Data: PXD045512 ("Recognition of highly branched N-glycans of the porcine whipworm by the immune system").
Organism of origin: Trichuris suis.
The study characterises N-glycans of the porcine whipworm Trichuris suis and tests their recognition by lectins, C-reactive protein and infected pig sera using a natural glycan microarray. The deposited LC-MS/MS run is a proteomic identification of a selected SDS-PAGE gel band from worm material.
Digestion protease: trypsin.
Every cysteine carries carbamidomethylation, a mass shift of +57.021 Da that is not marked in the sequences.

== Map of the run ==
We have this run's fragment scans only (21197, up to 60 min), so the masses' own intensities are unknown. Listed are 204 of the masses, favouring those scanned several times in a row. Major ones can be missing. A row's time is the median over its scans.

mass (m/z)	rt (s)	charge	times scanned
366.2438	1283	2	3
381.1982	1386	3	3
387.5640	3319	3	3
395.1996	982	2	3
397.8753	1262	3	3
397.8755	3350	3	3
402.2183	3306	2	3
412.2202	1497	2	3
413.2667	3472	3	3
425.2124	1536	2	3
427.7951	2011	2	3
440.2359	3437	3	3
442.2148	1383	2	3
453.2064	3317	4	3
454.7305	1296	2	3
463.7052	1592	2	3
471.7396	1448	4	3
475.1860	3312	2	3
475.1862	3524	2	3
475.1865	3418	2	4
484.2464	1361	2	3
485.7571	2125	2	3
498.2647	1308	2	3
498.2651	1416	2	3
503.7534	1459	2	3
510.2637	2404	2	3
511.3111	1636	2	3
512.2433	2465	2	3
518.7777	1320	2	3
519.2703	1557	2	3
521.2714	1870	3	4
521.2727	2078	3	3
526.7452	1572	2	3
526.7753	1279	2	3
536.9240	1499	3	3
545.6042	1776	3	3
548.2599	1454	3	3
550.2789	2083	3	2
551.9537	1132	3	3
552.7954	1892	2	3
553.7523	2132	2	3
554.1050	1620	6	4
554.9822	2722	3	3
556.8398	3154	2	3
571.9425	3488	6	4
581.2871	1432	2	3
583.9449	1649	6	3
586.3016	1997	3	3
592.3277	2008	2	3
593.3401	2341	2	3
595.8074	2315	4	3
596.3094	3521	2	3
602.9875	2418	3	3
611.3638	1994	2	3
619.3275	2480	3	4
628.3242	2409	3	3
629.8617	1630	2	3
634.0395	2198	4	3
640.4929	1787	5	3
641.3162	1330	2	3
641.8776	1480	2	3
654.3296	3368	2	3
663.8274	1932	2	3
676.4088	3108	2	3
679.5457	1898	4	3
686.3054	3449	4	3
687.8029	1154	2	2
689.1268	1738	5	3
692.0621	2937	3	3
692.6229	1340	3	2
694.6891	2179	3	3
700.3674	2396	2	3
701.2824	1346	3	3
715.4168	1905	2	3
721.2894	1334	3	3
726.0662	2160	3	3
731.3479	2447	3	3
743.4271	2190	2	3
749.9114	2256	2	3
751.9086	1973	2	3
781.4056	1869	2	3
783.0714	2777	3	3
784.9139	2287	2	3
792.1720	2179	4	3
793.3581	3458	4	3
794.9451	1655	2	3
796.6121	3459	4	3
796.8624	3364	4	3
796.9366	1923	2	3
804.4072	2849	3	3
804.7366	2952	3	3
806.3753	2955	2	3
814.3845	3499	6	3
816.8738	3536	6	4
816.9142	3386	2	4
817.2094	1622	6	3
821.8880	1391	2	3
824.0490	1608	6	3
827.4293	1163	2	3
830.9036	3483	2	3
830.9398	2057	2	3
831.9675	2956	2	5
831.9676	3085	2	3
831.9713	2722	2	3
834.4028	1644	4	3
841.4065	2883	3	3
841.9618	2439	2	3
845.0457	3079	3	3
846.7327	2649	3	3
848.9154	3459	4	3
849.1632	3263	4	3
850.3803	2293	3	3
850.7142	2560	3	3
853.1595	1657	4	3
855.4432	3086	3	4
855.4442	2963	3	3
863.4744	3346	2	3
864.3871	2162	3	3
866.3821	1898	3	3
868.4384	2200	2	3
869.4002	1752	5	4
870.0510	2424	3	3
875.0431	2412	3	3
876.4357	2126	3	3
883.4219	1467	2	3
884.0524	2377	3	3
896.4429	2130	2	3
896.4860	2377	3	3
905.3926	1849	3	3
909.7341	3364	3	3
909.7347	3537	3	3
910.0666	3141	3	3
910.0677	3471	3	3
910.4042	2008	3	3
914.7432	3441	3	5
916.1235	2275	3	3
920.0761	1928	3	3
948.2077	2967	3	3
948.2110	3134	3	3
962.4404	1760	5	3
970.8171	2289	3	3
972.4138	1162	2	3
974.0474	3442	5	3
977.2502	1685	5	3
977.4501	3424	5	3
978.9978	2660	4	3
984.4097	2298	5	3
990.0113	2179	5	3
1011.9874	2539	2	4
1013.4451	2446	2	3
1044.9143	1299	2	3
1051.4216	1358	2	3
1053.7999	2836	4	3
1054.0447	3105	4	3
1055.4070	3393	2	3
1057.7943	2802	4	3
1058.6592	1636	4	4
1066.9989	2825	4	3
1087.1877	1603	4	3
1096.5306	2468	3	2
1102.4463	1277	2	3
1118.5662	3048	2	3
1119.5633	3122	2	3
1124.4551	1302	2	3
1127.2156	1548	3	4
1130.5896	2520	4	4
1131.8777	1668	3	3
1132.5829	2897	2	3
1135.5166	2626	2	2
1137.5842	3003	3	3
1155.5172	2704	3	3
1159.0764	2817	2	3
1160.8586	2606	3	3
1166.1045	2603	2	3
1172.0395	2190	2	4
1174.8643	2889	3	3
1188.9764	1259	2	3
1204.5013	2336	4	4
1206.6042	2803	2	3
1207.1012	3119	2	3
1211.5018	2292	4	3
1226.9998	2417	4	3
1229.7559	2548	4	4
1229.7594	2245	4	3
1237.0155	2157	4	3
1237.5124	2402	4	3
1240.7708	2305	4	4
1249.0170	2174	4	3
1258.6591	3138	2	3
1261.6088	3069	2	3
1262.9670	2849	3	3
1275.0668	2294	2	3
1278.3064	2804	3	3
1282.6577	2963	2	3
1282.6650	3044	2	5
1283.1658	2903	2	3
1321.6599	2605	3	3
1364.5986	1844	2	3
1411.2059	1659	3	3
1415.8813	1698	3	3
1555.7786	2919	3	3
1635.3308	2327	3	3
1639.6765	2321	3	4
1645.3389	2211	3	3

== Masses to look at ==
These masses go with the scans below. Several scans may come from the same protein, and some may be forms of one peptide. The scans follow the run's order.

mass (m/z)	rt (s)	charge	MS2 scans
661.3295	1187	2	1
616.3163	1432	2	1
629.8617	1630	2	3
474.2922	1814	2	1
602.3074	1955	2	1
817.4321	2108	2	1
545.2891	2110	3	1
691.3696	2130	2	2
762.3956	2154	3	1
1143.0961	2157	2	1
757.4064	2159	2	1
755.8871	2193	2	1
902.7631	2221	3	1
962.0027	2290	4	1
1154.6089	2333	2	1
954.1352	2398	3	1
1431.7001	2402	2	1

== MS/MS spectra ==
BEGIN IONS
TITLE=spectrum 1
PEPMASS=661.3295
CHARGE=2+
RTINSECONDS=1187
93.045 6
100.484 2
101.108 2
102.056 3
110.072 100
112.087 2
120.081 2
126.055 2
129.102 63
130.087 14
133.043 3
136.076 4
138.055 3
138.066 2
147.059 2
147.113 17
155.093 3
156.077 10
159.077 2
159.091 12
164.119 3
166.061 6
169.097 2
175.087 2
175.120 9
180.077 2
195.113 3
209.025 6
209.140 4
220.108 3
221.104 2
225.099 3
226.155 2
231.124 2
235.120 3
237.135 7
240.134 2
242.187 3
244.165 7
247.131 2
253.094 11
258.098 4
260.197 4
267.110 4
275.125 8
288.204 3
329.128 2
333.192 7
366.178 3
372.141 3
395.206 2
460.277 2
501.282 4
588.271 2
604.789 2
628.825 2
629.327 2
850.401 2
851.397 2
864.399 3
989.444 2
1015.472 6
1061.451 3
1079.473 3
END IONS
Candidate: LKNDGM(ox)GEAELK selected as M+1
Posterior probability: 0.75
Source protein: Translationally-controlled tumor protein homolog (M513_08464, A0A085M0B1), if the peptide is right
Interpreted peaks: 101.11 = Imm-K; 102.06 = Imm-E; 129.10 = y1-H2O; 130.09 = y1-NH3; 147.11 = y1; 242.19 = b2; 260.20 = y2; 460.28 = y4; 628.83 = precursor-CH4SO++; 629.33 = precursor-CH4SO++ M+1; 850.40 = y8; 1015.47 = y10-CH4SO; 1061.45 = b10; 1079.47 = y10

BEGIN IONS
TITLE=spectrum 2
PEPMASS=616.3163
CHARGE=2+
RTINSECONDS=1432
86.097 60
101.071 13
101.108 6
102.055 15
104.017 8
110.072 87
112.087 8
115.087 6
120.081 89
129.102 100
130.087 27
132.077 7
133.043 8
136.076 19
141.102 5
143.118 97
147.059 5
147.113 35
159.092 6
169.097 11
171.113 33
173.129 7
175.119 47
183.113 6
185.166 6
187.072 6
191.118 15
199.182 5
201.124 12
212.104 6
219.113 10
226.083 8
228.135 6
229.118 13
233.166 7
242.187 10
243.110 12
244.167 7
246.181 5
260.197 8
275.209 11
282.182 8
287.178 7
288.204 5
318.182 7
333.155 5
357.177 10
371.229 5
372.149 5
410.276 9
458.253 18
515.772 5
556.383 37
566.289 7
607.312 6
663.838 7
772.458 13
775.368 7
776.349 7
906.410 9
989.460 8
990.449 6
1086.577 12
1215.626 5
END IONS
Candidate: TVAVSYTYTAR
Posterior probability: 0.30
Source protein: EndoU domain-containing protein (M514_18117, A0A085NJT6), if the peptide is right
Interpreted peaks: 112.09 = Imm-R-NH3; 136.08 = Imm-Y; 173.13 = a2; 175.12 = y1; 183.11 = b2-H2O; 201.12 = b2; 244.17 = a3; 371.23 = b4; 458.25 = b5; 607.31 = precursor-H2O++

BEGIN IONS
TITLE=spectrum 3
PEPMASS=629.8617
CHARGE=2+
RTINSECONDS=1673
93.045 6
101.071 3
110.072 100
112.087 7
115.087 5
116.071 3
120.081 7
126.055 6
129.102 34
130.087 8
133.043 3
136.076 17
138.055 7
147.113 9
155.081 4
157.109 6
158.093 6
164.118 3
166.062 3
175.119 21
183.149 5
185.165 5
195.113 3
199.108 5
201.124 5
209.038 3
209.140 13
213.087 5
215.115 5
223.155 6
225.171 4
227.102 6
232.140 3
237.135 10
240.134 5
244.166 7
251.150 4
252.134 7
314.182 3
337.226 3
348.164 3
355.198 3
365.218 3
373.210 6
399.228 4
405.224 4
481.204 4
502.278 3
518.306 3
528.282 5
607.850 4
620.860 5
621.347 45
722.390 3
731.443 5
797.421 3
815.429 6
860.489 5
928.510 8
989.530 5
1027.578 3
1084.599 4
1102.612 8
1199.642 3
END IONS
Candidate: RLEEVTSLVGR
Posterior probability: 0.99
Source protein: Succinate-CoA ligase subunit beta (M514_27026, A0A085MUB0)
Interpreted peaks: 112.09 = Imm-R-NH3; 157.11 = y1-H2O; 158.09 = y1-NH3; 175.12 = y1; 215.12 = y2-NH3; 232.14 = y2; 314.18 = b5++; 528.28 = b4; 620.86 = precursor-H2O++; 621.35 = precursor-NH3++; 731.44 = y7; 797.42 = b7-H2O; 815.43 = b7; 860.49 = y8; 928.51 = b8; 989.53 = y9; 1027.58 = b9; 1084.60 = b10; 1102.61 = y10

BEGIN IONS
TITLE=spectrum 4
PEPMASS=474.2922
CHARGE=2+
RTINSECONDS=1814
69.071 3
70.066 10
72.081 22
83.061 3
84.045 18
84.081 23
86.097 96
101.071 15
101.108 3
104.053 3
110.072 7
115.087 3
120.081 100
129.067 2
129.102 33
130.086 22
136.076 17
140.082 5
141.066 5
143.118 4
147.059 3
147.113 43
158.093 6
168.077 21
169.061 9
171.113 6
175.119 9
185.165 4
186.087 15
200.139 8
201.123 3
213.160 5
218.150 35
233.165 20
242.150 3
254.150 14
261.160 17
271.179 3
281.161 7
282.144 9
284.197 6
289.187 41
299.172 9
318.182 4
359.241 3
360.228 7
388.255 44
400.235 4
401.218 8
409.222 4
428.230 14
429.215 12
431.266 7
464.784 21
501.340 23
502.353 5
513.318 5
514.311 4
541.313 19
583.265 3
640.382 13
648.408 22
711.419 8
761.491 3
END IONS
Candidate: not identified

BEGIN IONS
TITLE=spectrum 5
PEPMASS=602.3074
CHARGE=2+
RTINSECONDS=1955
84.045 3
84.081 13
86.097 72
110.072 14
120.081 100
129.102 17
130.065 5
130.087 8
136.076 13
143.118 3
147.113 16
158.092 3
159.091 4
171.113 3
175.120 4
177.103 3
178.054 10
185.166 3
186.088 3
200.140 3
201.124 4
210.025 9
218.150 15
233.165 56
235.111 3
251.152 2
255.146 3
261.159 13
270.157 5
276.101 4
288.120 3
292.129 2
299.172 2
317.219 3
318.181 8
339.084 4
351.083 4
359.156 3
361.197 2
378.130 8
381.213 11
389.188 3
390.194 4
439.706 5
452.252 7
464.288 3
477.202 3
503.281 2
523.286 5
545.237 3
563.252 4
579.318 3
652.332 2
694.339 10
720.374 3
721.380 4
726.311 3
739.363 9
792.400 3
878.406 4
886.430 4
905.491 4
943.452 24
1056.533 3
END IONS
Candidate: FLGFSEAAYAK
Posterior probability: 0.99
Source protein: Succinate-CoA ligase subunit beta (M514_27026, A0A085MUB0)
Interpreted peaks: 84.05 = Imm-E-H2O; 84.08 = Imm-K-NH3; 86.10 = Imm-L/I; 120.08 = Imm-F; 129.10 = y1-H2O; 130.09 = y1-NH3; 136.08 = Imm-Y; 143.12 = int(LG-CO); 147.11 = y1; 171.11 = int(LG); 200.14 = y2-H2O; 201.12 = y2-NH3; 218.15 = y2; 233.17 = a2; 261.16 = b2; 288.12 = int(SEA); 292.13 = int(GFS); 318.18 = b3; 359.16 = int(SEAA); 381.21 = y3; 452.25 = y4; 523.29 = y5; 652.33 = y6; 739.36 = y7; 886.43 = y8; 943.45 = y9; 1056.53 = y10

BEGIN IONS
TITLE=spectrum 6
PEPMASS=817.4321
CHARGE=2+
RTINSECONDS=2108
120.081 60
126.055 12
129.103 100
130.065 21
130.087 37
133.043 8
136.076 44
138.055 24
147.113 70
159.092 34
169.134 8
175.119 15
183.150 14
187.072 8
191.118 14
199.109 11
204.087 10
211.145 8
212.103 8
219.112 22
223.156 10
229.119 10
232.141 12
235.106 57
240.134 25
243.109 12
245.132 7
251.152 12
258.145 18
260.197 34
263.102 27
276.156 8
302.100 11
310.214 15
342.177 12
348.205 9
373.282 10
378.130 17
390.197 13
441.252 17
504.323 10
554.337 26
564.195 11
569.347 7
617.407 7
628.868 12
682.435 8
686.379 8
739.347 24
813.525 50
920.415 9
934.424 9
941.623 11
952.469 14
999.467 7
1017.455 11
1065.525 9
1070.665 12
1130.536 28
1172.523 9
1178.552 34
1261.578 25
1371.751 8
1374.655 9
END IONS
Candidate: DFDGEEKPVLMLIK
Posterior probability: 0.99
Source protein: Translationally-controlled tumor protein homolog (M513_08464, A0A085M0B1)
Interpreted peaks: 120.08 = Imm-F; 129.10 = y1-H2O; 130.09 = y1-NH3; 147.11 = y1; 187.07 = int(GE); 235.11 = a2; 240.13 = int(EK-H2O); 245.13 = int(LM); 258.15 = int(EK); 260.20 = y2; 263.10 = b2; 302.10 = int(DGE); 310.21 = int(PVL); 373.28 = y3; 378.13 = b3; 441.25 = int(PVLM); 504.32 = y4; 554.34 = int(PVLML); 564.20 = b5; 617.41 = y5; 628.87 = y11++; 686.38 = y12++; 813.53 = y7; 941.62 = y8; 1017.46 = b9; 1070.67 = y9; 1130.54 = b10; 1261.58 = b11; 1371.75 = y12; 1374.66 = b12

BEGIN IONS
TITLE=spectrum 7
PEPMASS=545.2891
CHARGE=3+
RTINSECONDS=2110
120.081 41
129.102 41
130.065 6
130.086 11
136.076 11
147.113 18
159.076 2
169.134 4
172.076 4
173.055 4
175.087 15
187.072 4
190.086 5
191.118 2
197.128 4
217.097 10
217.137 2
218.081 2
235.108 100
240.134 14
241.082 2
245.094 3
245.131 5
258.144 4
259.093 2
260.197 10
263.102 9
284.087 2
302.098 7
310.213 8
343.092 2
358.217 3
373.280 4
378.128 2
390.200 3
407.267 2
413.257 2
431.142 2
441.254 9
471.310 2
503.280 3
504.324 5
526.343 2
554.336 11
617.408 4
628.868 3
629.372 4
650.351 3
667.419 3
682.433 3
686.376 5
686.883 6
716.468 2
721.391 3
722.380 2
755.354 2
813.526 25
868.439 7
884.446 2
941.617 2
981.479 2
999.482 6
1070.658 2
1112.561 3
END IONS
Same neutral mass as scan 6, in a different charge state and at about the same time. Recurring here: that scan's y3, y4, y5, y7, y8, y9, y11++ and y12++.
Candidate: DFDGEEKPVLMLIK
Posterior probability: 0.99
Source protein: Translationally-controlled tumor protein homolog (M513_08464, A0A085M0B1)
Interpreted peaks: 120.08 = Imm-F; 129.10 = y1-H2O; 130.09 = y1-NH3; 147.11 = y1; 159.08 = int(GE-CO); 169.13 = int(PV-CO); 173.06 = int(DG); 187.07 = int(GE); 197.13 = int(PV); 217.14 = int(LM-CO); 235.11 = a2; 240.13 = int(EK-H2O); 241.08 = int(EE-H2O); 245.09 = b2-H2O; 245.13 = int(LM); 258.14 = int(EK); 259.09 = int(EE); 260.20 = y2; 263.10 = b2; 284.09 = int(DGE-H2O); 302.10 = int(DGE); 310.21 = int(PVL); 358.22 = int(LML); 373.28 = y3; 378.13 = b3; 407.27 = y7++; 431.14 = int(DGEE); 441.25 = int(PVLM); 471.31 = y8++; 504.32 = y4; 554.34 = int(PVLML); 617.41 = y5; 628.87 = y11++; 629.37 = y11++ M+1; 667.42 = int(PVLMLI); 686.38 = y12++; 686.88 = y12++ M+1; 716.47 = y6; 813.53 = y7; 941.62 = y8; 1070.66 = y9

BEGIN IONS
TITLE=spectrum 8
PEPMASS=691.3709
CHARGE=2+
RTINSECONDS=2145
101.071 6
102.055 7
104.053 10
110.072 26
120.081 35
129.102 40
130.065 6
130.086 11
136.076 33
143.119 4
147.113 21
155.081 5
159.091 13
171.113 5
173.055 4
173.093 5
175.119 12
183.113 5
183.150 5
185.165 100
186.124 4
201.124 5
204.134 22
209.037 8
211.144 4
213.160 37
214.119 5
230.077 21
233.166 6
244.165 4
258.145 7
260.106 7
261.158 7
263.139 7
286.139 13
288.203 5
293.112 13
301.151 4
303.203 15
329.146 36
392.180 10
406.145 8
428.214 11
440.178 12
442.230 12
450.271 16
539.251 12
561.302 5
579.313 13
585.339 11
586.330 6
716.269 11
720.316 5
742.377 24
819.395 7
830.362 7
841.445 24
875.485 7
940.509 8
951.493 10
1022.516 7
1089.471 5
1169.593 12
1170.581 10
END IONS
Candidate: LVNDVVYEFVGK
Posterior probability: 0.99
Source protein: Translationally-controlled tumor protein homolog (M513_08464, A0A085M0B1)
Interpreted peaks: 102.06 = Imm-E; 120.08 = Imm-F; 129.10 = y1-H2O; 130.09 = y1-NH3; 136.08 = Imm-Y; 147.11 = y1; 185.17 = a2; 186.12 = y2-H2O; 204.13 = y2; 213.16 = b2; 214.12 = int(VN); 230.08 = int(ND); 263.14 = int(VY); 293.11 = int(YE); 303.20 = y3; 329.15 = int(VND); 392.18 = int(VYE); 428.21 = int(VNDV); 442.23 = b4; 450.27 = y4; 539.25 = int(VYEF); 561.30 = y5-H2O; 579.31 = y5; 742.38 = y6; 841.45 = y7; 940.51 = y8; 1169.59 = y10

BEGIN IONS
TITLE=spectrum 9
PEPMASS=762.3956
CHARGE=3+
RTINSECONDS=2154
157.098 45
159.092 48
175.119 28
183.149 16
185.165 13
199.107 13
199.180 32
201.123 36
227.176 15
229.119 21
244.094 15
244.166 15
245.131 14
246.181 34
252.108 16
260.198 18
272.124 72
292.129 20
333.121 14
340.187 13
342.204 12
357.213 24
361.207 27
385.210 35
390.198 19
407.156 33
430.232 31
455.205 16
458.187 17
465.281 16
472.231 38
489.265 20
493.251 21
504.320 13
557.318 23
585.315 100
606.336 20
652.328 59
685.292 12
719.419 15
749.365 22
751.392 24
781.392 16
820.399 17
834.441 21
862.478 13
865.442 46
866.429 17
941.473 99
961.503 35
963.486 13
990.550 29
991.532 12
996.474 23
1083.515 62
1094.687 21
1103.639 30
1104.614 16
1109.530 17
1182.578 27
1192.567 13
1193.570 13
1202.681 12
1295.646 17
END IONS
Candidate: GVDIILNHQLVSMNVYQDVK
Posterior probability: 0.90
Source protein: Translationally-controlled tumor protein homolog (M513_08464, A0A085M0B1)
Interpreted peaks: 157.10 = b2; 246.18 = y2; 272.12 = b3; 333.12 = int(SMN); 342.20 = int(DII); 357.21 = a4; 361.21 = y3; 385.21 = b4; 407.16 = int(YQD); 472.23 = y4-NH3; 489.27 = y4; 493.25 = int(LNHQ); 652.33 = y5; 751.39 = y6; 862.48 = b8; 865.44 = y7; 990.55 = b9; 996.47 = y8; 1083.52 = y9; 1103.64 = b10; 1182.58 = y10; 1202.68 = b11; 1295.65 = y11

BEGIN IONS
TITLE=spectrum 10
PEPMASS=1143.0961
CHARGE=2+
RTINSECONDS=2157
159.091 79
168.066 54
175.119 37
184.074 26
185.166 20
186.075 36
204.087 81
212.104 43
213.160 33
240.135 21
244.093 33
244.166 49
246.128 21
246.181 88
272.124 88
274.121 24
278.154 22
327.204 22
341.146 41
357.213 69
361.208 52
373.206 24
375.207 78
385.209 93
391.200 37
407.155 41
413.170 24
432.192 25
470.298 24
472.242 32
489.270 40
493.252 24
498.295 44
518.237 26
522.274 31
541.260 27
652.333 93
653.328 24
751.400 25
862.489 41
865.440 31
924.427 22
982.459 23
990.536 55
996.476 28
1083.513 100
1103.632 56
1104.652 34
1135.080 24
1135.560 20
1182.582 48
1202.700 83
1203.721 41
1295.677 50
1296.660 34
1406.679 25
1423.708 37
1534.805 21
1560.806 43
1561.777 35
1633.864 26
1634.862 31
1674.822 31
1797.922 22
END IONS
The same neutral mass as scan 9, at another charge and at about the same time. Recurring here: scan 9's y3, y4, y5, y6, y7, y8, y9 and y10.
Candidate: GVDIILNHQLVSMNVYQDVK
Posterior probability: 0.90
Source protein: Translationally-controlled tumor protein homolog (M513_08464, A0A085M0B1)
Interpreted peaks: 185.17 = int(LV-CO); 213.16 = int(LV); 244.09 = int(QD); 246.18 = y2; 272.12 = b3; 357.21 = a4; 361.21 = y3; 385.21 = b4; 391.20 = int(VYQ); 407.16 = int(YQD); 432.19 = int(VSMN); 470.30 = a5; 472.24 = y4-NH3; 489.27 = y4; 493.25 = int(LNHQ); 498.30 = b5; 652.33 = y5; 751.40 = y6; 862.49 = b8; 865.44 = y7; 990.54 = b9; 996.48 = y8; 1083.51 = y9; 1103.63 = b10; 1182.58 = y10; 1202.70 = b11; 1295.68 = y11; 1406.68 = y12-NH3; 1423.71 = y12; 1534.81 = b14; 1560.81 = y13; 1633.86 = b15; 1634.86 = b15 M+1; 1674.82 = y14

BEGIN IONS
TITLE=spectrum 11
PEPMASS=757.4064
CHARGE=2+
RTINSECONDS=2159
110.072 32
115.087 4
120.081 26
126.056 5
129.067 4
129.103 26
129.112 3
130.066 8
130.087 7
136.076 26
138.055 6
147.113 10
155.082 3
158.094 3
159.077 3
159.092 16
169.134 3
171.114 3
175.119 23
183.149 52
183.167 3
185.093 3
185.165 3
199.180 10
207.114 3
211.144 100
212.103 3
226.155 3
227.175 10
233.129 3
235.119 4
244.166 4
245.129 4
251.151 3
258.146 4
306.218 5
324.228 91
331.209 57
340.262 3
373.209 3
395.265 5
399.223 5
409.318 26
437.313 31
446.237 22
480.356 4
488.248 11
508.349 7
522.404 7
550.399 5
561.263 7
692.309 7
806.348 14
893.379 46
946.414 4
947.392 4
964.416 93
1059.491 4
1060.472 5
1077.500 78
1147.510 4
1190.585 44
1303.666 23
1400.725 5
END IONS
Candidate: LPLLLASNMDDGVR
Posterior probability: 0.99
Source protein: Succinate-CoA ligase subunit beta (M514_27026, A0A085MUB0)
Interpreted peaks: 129.11 = Imm-R; 158.09 = y1-NH3; 159.08 = int(AS); 175.12 = y1; 183.15 = a2; 199.18 = int(LL-CO); 211.14 = b2; 227.18 = int(LL); 306.22 = b3-H2O; 324.23 = b3; 331.21 = y3; 340.26 = int(LLL); 409.32 = a4; 437.31 = b4; 446.24 = y4; 508.35 = int(PLLLA); 522.40 = a5; 550.40 = b5; 561.26 = y5; 692.31 = y6; 806.35 = y7; 893.38 = y8; 946.41 = y9-H2O; 947.39 = y9-NH3; 964.42 = y9; 1059.49 = y10-H2O; 1060.47 = y10-NH3; 1077.50 = y10; 1190.59 = y11; 1303.67 = y12; 1400.73 = y13

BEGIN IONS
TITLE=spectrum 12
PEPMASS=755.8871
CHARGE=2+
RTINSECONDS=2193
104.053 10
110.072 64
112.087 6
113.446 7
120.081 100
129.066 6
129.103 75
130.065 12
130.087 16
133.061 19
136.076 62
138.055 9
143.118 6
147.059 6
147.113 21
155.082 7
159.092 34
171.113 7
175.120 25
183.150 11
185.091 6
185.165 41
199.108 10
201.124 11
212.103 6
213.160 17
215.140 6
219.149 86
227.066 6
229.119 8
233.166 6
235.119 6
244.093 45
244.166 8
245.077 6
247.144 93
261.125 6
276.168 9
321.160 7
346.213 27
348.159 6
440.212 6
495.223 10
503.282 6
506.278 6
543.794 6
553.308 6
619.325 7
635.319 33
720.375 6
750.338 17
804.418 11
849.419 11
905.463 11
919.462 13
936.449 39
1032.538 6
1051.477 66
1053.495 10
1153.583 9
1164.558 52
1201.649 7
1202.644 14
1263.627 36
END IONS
Candidate: FVVIDSVDEMVTR selected as M+1
Posterior probability: 0.99
Source protein: Succinate-CoA ligase subunit beta (M514_27026, A0A085MUB0)
Interpreted peaks: 104.05 = Imm-M; 112.09 = Imm-R-NH3; 120.08 = Imm-F; 175.12 = y1; 185.17 = int(VI-CO); 201.12 = int(VT); 213.16 = int(VI); 219.15 = a2; 227.07 = int(DE-H2O); 229.12 = int(ID); 245.08 = int(DE); 247.14 = b2; 276.17 = y2; 346.21 = b3; 506.28 = y4; 635.32 = y5; 849.42 = y7; 936.45 = y8; 1051.48 = y9; 1164.56 = y10; 1263.63 = y11

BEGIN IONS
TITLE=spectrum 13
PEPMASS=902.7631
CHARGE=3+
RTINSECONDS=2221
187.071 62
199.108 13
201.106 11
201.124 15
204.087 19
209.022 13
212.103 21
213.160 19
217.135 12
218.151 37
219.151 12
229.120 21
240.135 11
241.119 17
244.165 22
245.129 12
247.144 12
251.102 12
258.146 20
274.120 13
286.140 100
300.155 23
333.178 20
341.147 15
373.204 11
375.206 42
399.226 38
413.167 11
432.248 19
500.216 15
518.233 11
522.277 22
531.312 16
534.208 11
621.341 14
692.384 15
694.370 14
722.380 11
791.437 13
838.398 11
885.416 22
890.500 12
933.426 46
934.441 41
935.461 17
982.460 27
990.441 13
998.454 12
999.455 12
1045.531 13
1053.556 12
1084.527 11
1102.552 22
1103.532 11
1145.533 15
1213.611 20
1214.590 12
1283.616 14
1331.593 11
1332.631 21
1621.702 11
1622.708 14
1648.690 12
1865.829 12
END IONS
Candidate: DAVLVEVNPFCETEGHDVYVVDAK selected as M+1
Posterior probability: 0.98
Source protein: Succinate-CoA ligase subunit beta (M514_27026, A0A085MUB0)
Interpreted peaks: 187.07 = b2; 201.12 = y2-NH3; 212.10 = int(NP); 213.16 = int(VL); 217.14 = int(PF-CO); 218.15 = y2; 229.12 = int(VE); 245.13 = int(PF); 258.15 = a3; 286.14 = b3; 333.18 = y3; 399.23 = b4; 432.25 = y4; 531.31 = y5; 694.37 = y6; 933.43 = y16++; 990.44 = y17++; 1045.53 = y9; 1084.53 = y10-H2O; 1102.55 = y10; 1145.53 = y20-NH3++; 1214.59 = y11-NH3; 1332.63 = y12; 1621.70 = y14; 1622.71 = y14 M+1; 1865.83 = y16

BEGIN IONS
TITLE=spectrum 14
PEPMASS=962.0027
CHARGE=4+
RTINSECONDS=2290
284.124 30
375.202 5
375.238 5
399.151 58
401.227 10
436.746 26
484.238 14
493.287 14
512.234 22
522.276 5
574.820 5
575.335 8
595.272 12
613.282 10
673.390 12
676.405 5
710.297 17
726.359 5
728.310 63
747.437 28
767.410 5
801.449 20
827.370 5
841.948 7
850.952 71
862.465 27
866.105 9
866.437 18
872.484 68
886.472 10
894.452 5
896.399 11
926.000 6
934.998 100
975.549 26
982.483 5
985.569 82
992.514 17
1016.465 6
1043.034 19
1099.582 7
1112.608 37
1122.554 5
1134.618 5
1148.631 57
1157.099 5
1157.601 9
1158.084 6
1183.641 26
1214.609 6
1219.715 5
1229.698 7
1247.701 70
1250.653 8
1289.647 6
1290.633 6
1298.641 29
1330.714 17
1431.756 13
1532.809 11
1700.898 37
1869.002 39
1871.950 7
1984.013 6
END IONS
Candidate: unidentified

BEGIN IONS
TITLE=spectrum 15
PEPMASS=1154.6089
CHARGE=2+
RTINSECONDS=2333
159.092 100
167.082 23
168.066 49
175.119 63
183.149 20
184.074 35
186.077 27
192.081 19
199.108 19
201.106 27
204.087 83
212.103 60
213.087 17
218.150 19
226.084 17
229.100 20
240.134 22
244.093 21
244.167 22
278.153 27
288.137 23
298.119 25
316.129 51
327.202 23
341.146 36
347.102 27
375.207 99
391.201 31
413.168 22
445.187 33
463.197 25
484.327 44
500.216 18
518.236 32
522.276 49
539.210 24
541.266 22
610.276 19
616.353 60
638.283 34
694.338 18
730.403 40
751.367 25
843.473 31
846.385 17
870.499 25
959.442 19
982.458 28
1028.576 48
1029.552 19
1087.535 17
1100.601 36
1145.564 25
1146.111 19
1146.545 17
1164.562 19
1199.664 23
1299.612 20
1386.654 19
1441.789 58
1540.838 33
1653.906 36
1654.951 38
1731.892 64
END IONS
Candidate: QTGPDGVLVNQVMVAESVPIVR
Posterior probability: 0.90
Source protein: Succinate-CoA ligase subunit beta (M514_27026, A0A085MUB0)
Interpreted peaks: 175.12 = y1; 212.10 = b2-H2O; 213.09 = b2-NH3; 327.20 = int(LVN); 484.33 = y4; 539.21 = b6-NH3; 638.28 = b7-NH3; 751.37 = b8-NH3; 870.50 = y8; 1100.60 = y10; 1146.11 = precursor-NH3++; 1199.66 = y11; 1441.79 = y13; 1540.84 = y14; 1653.91 = y15

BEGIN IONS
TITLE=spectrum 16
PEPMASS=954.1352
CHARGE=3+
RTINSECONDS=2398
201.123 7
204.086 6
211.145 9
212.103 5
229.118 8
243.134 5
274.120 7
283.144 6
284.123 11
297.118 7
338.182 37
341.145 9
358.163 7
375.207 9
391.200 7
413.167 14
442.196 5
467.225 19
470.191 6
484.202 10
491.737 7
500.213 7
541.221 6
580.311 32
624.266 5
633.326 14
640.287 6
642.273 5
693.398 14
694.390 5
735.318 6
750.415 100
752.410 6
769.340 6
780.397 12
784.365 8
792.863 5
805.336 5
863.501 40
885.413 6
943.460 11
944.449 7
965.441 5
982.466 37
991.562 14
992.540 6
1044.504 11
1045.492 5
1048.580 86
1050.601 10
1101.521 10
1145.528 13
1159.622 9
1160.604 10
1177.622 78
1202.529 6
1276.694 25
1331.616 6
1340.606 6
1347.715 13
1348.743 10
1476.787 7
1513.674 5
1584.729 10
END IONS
Candidate: FKDLEFYTGPGEEAVEGQLGILEYR
Posterior probability: 0.99
Source protein: Translationally-controlled tumor protein homolog (M513_08464, A0A085M0B1)
Interpreted peaks: 201.12 = int(DL-CO); 212.10 = int(GPG); 229.12 = int(DL); 243.13 = int(LE); 284.12 = int(PGE); 338.18 = y2; 341.15 = int(GPGE); 358.16 = int(DLE); 391.20 = b3; 413.17 = int(PGEE); 467.23 = y3; 484.20 = int(PGEEA); 580.31 = y4; 633.33 = b5; 693.40 = y5; 750.42 = y6; 780.40 = b6; 784.37 = b14-NH3++; 792.86 = b14++; 863.50 = y7; 943.46 = b7; 991.56 = y8; 1044.50 = b8; 1048.58 = y9; 1101.52 = b9; 1159.62 = y10-H2O; 1160.60 = y10-NH3; 1177.62 = y10; 1276.69 = y11; 1347.72 = y12; 1476.79 = y13; 1513.67 = b13; 1584.73 = b14

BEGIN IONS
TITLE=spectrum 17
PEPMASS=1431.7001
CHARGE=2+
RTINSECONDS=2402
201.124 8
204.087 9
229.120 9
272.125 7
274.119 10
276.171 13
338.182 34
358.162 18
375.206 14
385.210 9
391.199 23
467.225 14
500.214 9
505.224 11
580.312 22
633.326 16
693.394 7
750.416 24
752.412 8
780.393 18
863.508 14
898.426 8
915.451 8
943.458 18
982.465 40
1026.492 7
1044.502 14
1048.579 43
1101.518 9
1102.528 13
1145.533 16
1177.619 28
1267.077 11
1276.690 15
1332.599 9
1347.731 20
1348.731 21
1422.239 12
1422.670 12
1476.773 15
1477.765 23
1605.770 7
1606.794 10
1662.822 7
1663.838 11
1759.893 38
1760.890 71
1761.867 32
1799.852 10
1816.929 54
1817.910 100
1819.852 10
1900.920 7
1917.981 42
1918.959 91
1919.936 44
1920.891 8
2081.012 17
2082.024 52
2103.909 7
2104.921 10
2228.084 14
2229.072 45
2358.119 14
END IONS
Candidate: FKDLEFYTGPGEEAVEGQLGILEYR selected as M+2
Posterior probability: 0.99
Source protein: Translationally-controlled tumor protein homolog (M513_08464, A0A085M0B1)
Interpreted peaks: 201.12 = int(DL-CO); 229.12 = int(DL); 276.17 = b2; 338.18 = y2; 358.16 = int(DLE); 391.20 = b3; 467.23 = y3; 580.31 = y4; 633.33 = b5; 693.39 = y5; 750.42 = y6; 780.39 = b6; 863.51 = y7; 943.46 = b7; 1026.49 = b8-H2O; 1044.50 = b8; 1048.58 = y9; 1101.52 = b9; 1102.53 = b9 M+1; 1177.62 = y10; 1276.69 = y11; 1347.73 = y12; 1348.73 = y12 M+1; 1476.77 = y13; 1477.77 = y13 M+1; 1662.82 = y15; 1663.84 = y15 M+1; 1759.89 = y16; 1760.89 = y16 M+1; 1816.93 = y17; 1900.92 = y18-NH3; 1917.98 = y18; 2081.01 = y19; 2082.02 = y19 M+1; 2228.08 = y20; 2229.07 = y20 M+1

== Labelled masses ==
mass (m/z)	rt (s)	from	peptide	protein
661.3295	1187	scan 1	LKNDGM(ox)GEAELK selected as M+1 (uncertain)	Translationally-controlled tumor protein homolog (A0A085M0B1), if the peptide is right
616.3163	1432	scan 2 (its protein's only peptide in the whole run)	TVAVSYTYTAR (only a guess)	EndoU domain-containing protein (A0A085NJT6), if the peptide is right (rests on one peptide)
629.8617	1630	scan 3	RLEEVTSLVGR	Succinate-CoA ligase subunit beta (A0A085MUB0)
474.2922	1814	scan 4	unlabelled	-
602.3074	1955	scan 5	FLGFSEAAYAK	Succinate-CoA ligase subunit beta (A0A085MUB0)
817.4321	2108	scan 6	DFDGEEKPVLMLIK	Translationally-controlled tumor protein homolog (A0A085M0B1)
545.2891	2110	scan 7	DFDGEEKPVLMLIK	Translationally-controlled tumor protein homolog (A0A085M0B1)
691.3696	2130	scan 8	LVNDVVYEFVGK	Translationally-controlled tumor protein homolog (A0A085M0B1)
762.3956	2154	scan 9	GVDIILNHQLVSMNVYQDVK	Translationally-controlled tumor protein homolog (A0A085M0B1)
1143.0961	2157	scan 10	GVDIILNHQLVSMNVYQDVK	Translationally-controlled tumor protein homolog (A0A085M0B1)
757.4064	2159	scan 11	LPLLLASNMDDGVR	Succinate-CoA ligase subunit beta (A0A085MUB0)
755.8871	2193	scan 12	FVVIDSVDEMVTR selected as M+1	Succinate-CoA ligase subunit beta (A0A085MUB0)
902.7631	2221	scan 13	DAVLVEVNPFCETEGHDVYVVDAK selected as M+1	Succinate-CoA ligase subunit beta (A0A085MUB0)
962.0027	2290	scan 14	unlabelled	-
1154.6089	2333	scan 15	QTGPDGVLVNQVMVAESVPIVR	Succinate-CoA ligase subunit beta (A0A085MUB0)
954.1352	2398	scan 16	FKDLEFYTGPGEEAVEGQLGILEYR	Translationally-controlled tumor protein homolog (A0A085M0B1)
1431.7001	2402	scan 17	FKDLEFYTGPGEEAVEGQLGILEYR selected as M+2	Translationally-controlled tumor protein homolog (A0A085M0B1)

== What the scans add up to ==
- Scans 3, 5, 11, 12, 13 and 15: 6 peptides of Succinate-CoA ligase subunit beta (M514_27026, A0A085MUB0). These scans cover residues 838-850, 888-898, 908-929, 989-999, 1015-1038 and 1189-1202 of its 1212 residues.
- Scans 6, 7, 8, 9, 10, 16 and 17: 4 peptides of Translationally-controlled tumor protein homolog (M513_08464, A0A085M0B1). These scans cover residues 182-193, 225-244 and 291-329 of its 340 residues. Scan 1 may belong here too.